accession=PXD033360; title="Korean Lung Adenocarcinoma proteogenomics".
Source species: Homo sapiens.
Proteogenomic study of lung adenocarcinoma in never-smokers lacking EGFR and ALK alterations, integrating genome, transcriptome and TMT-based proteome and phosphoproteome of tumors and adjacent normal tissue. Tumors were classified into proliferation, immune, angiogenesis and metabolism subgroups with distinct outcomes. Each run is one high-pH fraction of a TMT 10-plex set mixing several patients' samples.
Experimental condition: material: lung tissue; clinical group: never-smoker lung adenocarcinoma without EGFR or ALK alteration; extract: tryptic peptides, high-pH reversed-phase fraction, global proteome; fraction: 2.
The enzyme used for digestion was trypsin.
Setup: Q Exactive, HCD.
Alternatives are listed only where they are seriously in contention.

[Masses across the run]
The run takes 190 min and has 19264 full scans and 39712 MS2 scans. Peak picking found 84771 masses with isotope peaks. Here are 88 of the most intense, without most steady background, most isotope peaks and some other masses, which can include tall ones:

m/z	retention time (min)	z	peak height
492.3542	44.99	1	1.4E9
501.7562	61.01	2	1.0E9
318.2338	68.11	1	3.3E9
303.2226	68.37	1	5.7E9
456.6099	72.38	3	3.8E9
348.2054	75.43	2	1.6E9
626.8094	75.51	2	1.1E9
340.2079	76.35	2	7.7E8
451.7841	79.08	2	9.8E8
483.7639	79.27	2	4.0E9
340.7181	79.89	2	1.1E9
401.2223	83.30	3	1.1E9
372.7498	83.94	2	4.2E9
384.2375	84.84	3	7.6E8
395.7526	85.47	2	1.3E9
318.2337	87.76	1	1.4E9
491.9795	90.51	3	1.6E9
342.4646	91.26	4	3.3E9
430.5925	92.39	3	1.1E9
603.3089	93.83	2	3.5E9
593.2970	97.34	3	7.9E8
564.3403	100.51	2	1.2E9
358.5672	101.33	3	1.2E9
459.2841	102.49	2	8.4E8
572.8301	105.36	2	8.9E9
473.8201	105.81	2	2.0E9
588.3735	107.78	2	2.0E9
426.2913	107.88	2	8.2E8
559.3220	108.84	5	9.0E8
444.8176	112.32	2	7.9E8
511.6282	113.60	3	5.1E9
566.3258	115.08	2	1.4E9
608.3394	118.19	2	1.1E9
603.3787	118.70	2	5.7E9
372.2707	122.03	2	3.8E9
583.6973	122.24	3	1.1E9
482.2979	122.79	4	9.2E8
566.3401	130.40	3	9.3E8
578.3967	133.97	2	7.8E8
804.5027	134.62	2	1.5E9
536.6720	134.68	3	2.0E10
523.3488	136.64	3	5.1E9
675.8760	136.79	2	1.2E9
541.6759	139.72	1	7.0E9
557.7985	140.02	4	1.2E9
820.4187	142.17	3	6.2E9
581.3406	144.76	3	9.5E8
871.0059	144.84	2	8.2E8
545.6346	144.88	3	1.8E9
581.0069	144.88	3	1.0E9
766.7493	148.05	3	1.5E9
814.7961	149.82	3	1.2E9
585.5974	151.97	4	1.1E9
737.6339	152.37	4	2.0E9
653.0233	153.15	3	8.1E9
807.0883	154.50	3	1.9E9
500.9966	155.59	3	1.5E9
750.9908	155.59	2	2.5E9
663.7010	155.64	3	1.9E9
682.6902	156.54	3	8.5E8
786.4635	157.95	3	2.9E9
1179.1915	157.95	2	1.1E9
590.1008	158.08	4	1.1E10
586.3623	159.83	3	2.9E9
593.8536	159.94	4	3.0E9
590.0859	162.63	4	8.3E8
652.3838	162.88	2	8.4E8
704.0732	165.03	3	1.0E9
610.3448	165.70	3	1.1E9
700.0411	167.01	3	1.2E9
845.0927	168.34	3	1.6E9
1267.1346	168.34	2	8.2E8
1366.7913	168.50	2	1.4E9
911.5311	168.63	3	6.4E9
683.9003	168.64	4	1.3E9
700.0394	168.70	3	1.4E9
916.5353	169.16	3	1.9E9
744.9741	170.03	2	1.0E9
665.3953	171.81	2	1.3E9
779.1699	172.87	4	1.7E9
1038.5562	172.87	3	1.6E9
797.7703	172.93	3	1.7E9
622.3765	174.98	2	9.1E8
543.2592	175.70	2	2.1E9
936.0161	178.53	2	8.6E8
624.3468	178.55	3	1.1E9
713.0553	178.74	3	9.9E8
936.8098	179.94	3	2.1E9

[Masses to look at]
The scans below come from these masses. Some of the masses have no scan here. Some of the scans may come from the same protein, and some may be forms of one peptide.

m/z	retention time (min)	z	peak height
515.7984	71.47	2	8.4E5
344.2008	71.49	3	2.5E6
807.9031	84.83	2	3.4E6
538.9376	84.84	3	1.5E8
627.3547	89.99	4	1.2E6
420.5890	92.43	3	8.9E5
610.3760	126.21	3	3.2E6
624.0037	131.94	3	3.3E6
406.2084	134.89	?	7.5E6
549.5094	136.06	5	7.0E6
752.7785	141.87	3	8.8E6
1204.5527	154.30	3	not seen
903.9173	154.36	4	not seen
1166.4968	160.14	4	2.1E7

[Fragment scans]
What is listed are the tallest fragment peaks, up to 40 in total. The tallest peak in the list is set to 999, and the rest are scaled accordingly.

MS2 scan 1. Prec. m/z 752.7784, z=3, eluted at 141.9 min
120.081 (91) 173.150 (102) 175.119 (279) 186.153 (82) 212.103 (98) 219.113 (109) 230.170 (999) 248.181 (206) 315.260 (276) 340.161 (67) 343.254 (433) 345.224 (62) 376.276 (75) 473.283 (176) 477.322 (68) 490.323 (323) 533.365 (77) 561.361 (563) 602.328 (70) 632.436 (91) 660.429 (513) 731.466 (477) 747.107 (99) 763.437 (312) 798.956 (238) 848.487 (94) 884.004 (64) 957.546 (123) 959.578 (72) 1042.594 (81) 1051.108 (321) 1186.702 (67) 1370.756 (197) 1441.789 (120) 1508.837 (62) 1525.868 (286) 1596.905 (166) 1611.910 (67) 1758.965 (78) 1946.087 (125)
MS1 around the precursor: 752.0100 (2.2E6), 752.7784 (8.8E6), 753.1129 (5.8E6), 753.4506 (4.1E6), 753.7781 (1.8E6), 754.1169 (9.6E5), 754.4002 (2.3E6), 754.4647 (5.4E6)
Fragment assignments:
175.119,y1 +R
345.224,y3 +GL
473.283,y4 +Q
602.328,y5 +E
959.578,y6 +K[TMT6plex]
1186.702,y8 +NL
1525.868,y11 +PNQ
763.437,y11++
1596.905,y12 +A
798.956,y12++
848.487,y13++ +V
884.004,y14++ +A
957.546,y15++ +F
343.254,b1 +[TMT6plex]-L
490.323,b2 +F
561.361,b3 +A
660.429,b4 +V
731.466,b5 +A
1508.837,y11-NH3
315.260,a1
533.365,a3
632.436,a4
747.107,precursor-NH3+++
212.103,int PN
219.113,int FA
340.161,int PNQ
120.081,imm F
230.170,whole tag
Putative IDs: {"[TMT6plex]-LFAVAPNQNLK[TMT6plex]EQGLR": 0.99}
Source protein: Collagen alpha-2(VI) chain (COL6A2, P12110)

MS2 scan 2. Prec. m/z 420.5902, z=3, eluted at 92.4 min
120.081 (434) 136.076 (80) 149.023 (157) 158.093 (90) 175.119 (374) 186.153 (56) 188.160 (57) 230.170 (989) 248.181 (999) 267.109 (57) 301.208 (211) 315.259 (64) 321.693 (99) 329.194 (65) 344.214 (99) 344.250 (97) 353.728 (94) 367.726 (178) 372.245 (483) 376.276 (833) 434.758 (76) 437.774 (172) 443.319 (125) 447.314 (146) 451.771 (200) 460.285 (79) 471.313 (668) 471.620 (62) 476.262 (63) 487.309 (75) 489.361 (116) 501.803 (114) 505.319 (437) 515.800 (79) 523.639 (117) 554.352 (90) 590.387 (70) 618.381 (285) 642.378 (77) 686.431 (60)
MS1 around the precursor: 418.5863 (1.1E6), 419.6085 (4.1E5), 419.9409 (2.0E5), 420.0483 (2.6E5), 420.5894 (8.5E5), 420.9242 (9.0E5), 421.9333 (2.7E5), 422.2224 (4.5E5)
Fragment assignments:
376.276,y1 +K[TMT6plex]
505.319,y2 +E
642.378,y3 +H
321.693,y3++
301.208,b1 +[TMT6plex]-A
372.245,b2 +A
471.313,b3 +V
618.381,b4 +F
487.309,y2-H2O
344.250,a2
443.319,a3
590.387,a4
267.109,int HE
120.081,imm F
230.170,whole tag
Putative IDs: {"[TMT6plex]-AAVFHEK[TMT6plex]": 0.99}
Source protein: Collagen alpha-2(VI) chain (COL6A2, P12110)

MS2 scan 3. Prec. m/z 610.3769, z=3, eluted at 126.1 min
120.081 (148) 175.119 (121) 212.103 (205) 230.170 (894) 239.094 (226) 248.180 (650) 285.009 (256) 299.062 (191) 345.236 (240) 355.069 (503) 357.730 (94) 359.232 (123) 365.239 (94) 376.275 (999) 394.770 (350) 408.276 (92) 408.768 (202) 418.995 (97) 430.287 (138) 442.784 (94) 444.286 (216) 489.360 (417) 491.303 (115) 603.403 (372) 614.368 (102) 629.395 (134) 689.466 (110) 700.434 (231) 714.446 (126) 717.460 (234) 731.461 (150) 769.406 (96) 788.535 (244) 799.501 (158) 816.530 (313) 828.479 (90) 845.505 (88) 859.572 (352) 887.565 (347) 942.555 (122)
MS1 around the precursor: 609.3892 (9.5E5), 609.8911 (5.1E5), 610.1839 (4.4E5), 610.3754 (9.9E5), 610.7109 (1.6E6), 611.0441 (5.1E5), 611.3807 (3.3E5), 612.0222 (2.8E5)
Fragment assignments:
376.275,y1 +K[TMT6plex]
489.360,y2 +L
603.403,y3 +N
731.461,y4 +Q
845.505,y5 +N
942.555,y6 +P
717.460,b4
359.232,b4++
816.530,b5 +V
408.768,b5++
887.565,b6 +A
444.286,b6++
828.479,y5-NH3
629.395,b3-NH3
700.434,b4-NH3
799.501,b5-NH3
689.466,a4
788.535,a5
859.572,a6
212.103,int PN
120.081,imm F
230.170,whole tag
Putative IDs: {"[TMT6plex]-RLFAVAPNQNLK[TMT6plex]": 0.99}
Source protein: Collagen alpha-2(VI) chain (COL6A2, P12110)

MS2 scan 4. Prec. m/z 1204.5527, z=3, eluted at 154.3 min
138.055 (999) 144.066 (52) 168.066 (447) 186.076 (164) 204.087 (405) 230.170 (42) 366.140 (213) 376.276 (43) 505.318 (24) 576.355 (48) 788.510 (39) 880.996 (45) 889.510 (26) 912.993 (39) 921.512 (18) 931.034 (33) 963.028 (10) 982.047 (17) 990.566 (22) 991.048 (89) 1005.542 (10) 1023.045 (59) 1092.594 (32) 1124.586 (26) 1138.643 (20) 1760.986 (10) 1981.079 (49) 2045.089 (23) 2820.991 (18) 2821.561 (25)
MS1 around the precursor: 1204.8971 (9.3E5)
Fragment assignments:
376.276,y1 +K[TMT6plex]
505.318,y2 +E
576.355,y3 +A
788.510,y5 +LV
990.566,y7 +SD
138.055,ox HexNAc fragment
144.066,ox HexNAc fragment
168.066,ox HexNAc-2H2O
186.076,ox HexNAc-H2O
204.087,ox HexNAc
366.140,ox HexHexNAc
921.512,Y0++
1023.045,Y1++
1124.586,Y2++
2045.089,Y1
230.170,whole tag
Putative IDs: {"[TMT6plex]-NM[Oxidation]TLFSDLVAEK[TMT6plex], glycosylated (about 1769 Da of glycan, composition uncertain), taking the precursor as the M+1 isotope peak": 0.90}
Source protein: Collagen alpha-2(VI) chain (COL6A2, P12110)

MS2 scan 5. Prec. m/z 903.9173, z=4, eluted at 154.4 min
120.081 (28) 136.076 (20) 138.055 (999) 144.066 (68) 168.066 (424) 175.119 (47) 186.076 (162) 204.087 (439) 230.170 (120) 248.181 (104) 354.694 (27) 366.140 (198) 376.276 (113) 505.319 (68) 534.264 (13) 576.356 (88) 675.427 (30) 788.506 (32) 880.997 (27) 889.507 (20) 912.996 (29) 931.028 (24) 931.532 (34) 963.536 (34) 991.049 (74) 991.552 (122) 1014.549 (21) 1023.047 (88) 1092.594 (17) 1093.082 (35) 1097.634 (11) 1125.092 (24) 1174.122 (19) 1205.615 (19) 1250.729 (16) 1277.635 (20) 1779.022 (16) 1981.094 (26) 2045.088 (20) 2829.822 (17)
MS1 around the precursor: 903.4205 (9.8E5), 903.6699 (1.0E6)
Fragment assignments:
376.276,y1 +K[TMT6plex]
505.319,y2 +E
576.356,y3 +A
675.427,y4 +V
788.506,y5 +L
1250.729,y9
138.055,ox HexNAc fragment
144.066,ox HexNAc fragment
168.066,ox HexNAc-2H2O
186.076,ox HexNAc-H2O
204.087,ox HexNAc
366.140,ox HexHexNAc
1023.047,Y1++
1205.615,Y3++
2045.088,Y1
120.081,imm F
230.170,whole tag
Putative IDs: {"[TMT6plex]-NM[Oxidation]TLFSDLVAEK[TMT6plex], glycosylated (about 1769 Da of glycan, composition uncertain), taking the precursor as the M+2 isotope peak": 0.90}
Source protein: Collagen alpha-2(VI) chain (COL6A2, P12110)

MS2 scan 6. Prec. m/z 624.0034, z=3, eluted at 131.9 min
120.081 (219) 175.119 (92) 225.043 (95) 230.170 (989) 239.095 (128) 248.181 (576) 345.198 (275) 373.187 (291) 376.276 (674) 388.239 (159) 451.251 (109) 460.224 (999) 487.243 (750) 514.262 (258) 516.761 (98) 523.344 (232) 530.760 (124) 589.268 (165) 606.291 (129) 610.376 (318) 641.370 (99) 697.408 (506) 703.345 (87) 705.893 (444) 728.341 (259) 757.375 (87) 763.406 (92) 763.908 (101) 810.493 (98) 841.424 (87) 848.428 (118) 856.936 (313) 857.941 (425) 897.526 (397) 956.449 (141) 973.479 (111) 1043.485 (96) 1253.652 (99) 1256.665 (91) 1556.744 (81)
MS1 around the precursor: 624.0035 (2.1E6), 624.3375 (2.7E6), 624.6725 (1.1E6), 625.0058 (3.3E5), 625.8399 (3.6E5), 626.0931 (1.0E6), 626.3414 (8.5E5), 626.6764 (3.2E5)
Fragment assignments:
376.276,y1 +K[TMT6plex]
523.344,y2 +F
610.376,y3 +S
697.408,y4 +S
810.493,y5 +L
897.526,y6 +S
641.370,y9++ +RID
705.893,y10++ +E
763.406,y11++ +D
345.198,b1 +[TMT6plex]-D
460.224,b2 +D
589.268,b3 +E
373.187,b4++ +R
973.479,b6 +ID
487.243,b6++
530.760,b7++ +S
728.341,b4-NH3
841.424,b5-NH3
956.449,b6-NH3
1043.485,b7-NH3
514.262,int DERI
120.081,imm F
230.170,whole tag
763.908,y11++ isotope
Putative IDs: {"[TMT6plex]-DDERIDSLSSFK[TMT6plex]": 0.99}
Source protein: Collagen alpha-2(VI) chain (COL6A2, P12110)

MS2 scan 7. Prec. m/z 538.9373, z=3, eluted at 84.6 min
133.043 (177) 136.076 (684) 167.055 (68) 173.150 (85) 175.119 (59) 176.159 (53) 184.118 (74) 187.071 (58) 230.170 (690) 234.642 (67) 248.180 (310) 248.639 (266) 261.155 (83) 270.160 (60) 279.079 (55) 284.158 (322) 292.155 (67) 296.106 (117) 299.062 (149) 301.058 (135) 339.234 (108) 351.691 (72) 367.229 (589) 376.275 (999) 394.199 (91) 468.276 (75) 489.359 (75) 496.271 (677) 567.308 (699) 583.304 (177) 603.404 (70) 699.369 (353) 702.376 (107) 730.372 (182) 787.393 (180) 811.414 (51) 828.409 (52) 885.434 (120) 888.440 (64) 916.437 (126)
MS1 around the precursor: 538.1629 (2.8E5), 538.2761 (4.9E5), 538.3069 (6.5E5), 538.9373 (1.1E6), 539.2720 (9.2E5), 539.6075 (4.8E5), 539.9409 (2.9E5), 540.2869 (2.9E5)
Fragment assignments:
376.275,y1 +K[TMT6plex]
699.369,y3 +C[Carbamidomethyl]Y
828.409,y4 +E
885.434,y5 +G
367.229,b1 +[TMT6plex]-H
184.118,b1++
496.271,b2 +E
248.639,b2++
567.308,b3 +A
284.158,b3++
730.372,b4 +Y
787.393,b5 +G
394.199,b5++
916.437,b6 +E
339.234,a1
468.276,a2
702.376,a4
888.440,a6
187.071,int GE
133.043,imm C(cam)
136.076,imm Y
230.170,whole tag
Putative IDs: {"[TMT6plex]-HEAYGEC[Carbamidomethyl]YK[TMT6plex]": 0.99}
Source protein: Collagen alpha-2(VI) chain (COL6A2, P12110)

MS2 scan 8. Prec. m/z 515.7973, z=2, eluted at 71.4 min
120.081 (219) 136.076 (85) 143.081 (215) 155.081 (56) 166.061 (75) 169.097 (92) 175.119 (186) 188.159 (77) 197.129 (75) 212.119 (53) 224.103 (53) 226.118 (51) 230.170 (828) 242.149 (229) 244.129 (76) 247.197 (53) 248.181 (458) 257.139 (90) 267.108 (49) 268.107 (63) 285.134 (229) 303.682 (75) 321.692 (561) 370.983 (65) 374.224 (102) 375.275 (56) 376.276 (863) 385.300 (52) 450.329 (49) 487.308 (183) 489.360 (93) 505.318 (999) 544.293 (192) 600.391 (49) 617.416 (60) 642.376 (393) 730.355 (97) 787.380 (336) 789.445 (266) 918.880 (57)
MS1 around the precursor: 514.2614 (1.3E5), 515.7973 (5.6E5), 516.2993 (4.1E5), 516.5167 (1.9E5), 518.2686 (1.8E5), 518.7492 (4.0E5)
Against scan 2, the neutral mass is about 229.17 Da lighter. Recurring here: scan 2's y1, y2 and y3. Moved by the same mass: that scan's b2 to 143.081, b3 to 242.149.
Fragment assignments:
376.276,y1 +K[TMT6plex]
505.318,y2 +E
642.376,y3 +H
789.445,y4 +F
143.081,b2 +AA
242.149,b3 +V
487.308,y2-H2O
257.139,int FH-CO
267.108,int HE
285.134,int FH
120.081,imm F
230.170,whole tag
Putative IDs: {"AAVFHEK[TMT6plex]": 0.99}
Source protein: Collagen alpha-2(VI) chain (COL6A2, P12110)

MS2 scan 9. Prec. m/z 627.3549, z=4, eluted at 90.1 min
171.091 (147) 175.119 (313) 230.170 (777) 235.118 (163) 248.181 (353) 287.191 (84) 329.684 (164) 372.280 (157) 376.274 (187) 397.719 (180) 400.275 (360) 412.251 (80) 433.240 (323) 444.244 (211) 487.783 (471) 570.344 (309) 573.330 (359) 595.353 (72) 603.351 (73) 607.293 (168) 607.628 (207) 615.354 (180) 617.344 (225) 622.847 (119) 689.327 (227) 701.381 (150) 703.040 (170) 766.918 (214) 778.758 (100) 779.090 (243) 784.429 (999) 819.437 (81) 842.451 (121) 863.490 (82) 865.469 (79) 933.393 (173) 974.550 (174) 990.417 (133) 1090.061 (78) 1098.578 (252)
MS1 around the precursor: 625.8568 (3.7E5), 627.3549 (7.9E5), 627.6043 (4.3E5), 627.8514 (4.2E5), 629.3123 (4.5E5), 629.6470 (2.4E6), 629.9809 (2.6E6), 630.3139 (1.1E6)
Fragment assignments:
175.119,y1 +R
974.550,y7
487.783,y7++
701.381,y12++
842.451,y15++ +GPQ
703.040,y19+++
287.191,b1 +[TMT6plex]-G
400.275,b2 +L
570.344,b4 +P[Oxidation]G
412.251,b6++ +PR
617.344,b11++
766.918,b14++ +LGE
863.490,b7-NH3
372.280,a2
622.847,precursor-H2O++++
230.170,whole tag
Putative IDs: {"[TMT6plex]-GLP[Oxidation]GPRGPQGALGEP[Oxidation]GK[TMT6plex]QGSR": 0.40, "other": 0.60}
Source protein: Collagen alpha-2(VI) chain (COL6A2, P12110), if the peptide is right

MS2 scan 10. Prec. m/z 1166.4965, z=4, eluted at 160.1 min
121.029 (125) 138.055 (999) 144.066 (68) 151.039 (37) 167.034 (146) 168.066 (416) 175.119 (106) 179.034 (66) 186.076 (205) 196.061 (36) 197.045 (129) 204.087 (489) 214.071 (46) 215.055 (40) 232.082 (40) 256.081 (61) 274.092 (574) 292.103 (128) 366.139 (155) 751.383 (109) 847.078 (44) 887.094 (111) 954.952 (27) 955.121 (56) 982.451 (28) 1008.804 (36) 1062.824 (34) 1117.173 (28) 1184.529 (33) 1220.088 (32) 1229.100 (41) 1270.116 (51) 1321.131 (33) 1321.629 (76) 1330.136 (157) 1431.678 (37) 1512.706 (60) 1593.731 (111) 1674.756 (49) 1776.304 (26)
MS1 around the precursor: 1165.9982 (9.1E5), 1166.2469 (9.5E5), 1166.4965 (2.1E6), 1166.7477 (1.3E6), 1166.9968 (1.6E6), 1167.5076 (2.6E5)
Fragment assignments:
175.119,y1 +R
751.383,b5
982.451,b7 +C[Carbamidomethyl]A
1512.706,b12
138.055,ox HexNAc fragment
144.066,ox HexNAc fragment
168.066,ox HexNAc-2H2O
186.076,ox HexNAc-H2O
204.087,ox HexNAc
274.092,ox NeuAc-H2O
292.103,ox NeuAc
366.139,ox HexHexNAc
887.094,Y1+++
1008.804,Y3+++
1062.824,Y4+++
1330.136,Y1++
1431.678,Y2++
1593.731,Y4++
1674.756,Y5++
Putative IDs: {"[TMT6plex]-GTFTDC[Carbamidomethyl]ALAN[Glycan:HexNAc4Hex5NeuAc2]MTEQIRQDR selected as M+2": 0.90}
Source protein: Collagen alpha-2(VI) chain (COL6A2, P12110)

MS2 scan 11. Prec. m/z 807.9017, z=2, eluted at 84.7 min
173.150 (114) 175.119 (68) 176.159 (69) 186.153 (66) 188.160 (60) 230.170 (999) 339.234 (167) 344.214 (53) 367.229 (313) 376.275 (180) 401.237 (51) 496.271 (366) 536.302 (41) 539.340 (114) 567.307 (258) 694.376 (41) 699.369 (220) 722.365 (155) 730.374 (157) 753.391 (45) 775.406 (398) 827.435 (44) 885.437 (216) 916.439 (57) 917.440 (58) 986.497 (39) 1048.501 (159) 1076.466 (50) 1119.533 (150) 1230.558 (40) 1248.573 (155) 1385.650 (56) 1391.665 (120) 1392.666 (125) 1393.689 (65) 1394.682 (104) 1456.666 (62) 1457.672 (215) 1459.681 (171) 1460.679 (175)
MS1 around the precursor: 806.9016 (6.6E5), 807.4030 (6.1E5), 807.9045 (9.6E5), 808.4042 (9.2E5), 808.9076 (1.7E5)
Same neutral mass as scan 7, at another charge and at about the same time. Shared peaks include that scan's b1, b2, b3, b4, b6, y1, y3 and y5.
Fragment assignments:
376.275,y1 +K[TMT6plex]
539.340,y2 +Y
699.369,y3 +C[Carbamidomethyl]
885.437,y5 +GE
1048.501,y6 +Y
1119.533,y7 +A
1248.573,y8 +E
367.229,b1 +[TMT6plex]-H
496.271,b2 +E
567.307,b3 +A
730.374,b4 +Y
916.439,b6 +GE
1076.466,b7 +C[Carbamidomethyl]
1230.558,y8-H2O
339.234,a1
230.170,whole tag
917.440,b6 isotope
Putative IDs: {"[TMT6plex]-HEAYGEC[Carbamidomethyl]YK[TMT6plex]": 0.99}
Source protein: Collagen alpha-2(VI) chain (COL6A2, P12110)

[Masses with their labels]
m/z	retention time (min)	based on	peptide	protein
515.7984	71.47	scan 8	AAVFHEK[TMT6plex]	COL6A2
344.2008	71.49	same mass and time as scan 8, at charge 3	AAVFHEK[TMT6plex]	COL6A2
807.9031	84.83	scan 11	[TMT6plex]-HEAYGEC[Carbamidomethyl]YK[TMT6plex]	COL6A2
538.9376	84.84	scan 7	[TMT6plex]-HEAYGEC[Carbamidomethyl]YK[TMT6plex]	COL6A2
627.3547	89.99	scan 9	[TMT6plex]-GLP[Oxidation]GPRGPQGALGEP[Oxidation]GK[TMT6plex]QGSR (only a guess)	COL6A2, if the peptide is right
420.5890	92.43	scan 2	[TMT6plex]-AAVFHEK[TMT6plex]	COL6A2
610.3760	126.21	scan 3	[TMT6plex]-RLFAVAPNQNLK[TMT6plex]	COL6A2
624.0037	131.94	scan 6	[TMT6plex]-DDERIDSLSSFK[TMT6plex]	COL6A2
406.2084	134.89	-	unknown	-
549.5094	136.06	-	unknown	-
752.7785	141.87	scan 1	[TMT6plex]-LFAVAPNQNLK[TMT6plex]EQGLR	COL6A2
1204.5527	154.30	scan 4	[TMT6plex]-NM[Oxidation]TLFSDLVAEK[TMT6plex] plus an N-glycan near 1769 Da; its composition is open, taking the precursor as the M+1 isotope peak	COL6A2
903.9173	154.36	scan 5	[TMT6plex]-NM[Oxidation]TLFSDLVAEK[TMT6plex] carrying about 1769 Da of N-glycan of unsettled composition, taking the precursor as the M+2 isotope peak	COL6A2
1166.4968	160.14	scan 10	[TMT6plex]-GTFTDC[Carbamidomethyl]ALAN[Glycan:HexNAc4Hex5NeuAc2]MTEQIRQDR selected as M+2	COL6A2

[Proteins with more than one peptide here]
- Scans 1, 2, 3, 4, 5, 6, 7, 8, 10 and 11: 7 peptides of Collagen alpha-2(VI) chain (COL6A2, P12110). These scans cover residues 131-149, 186-202, 240-248, 677-688, 785-796 and 994-1000 of its 1019 residues. Scan 9 may belong here too.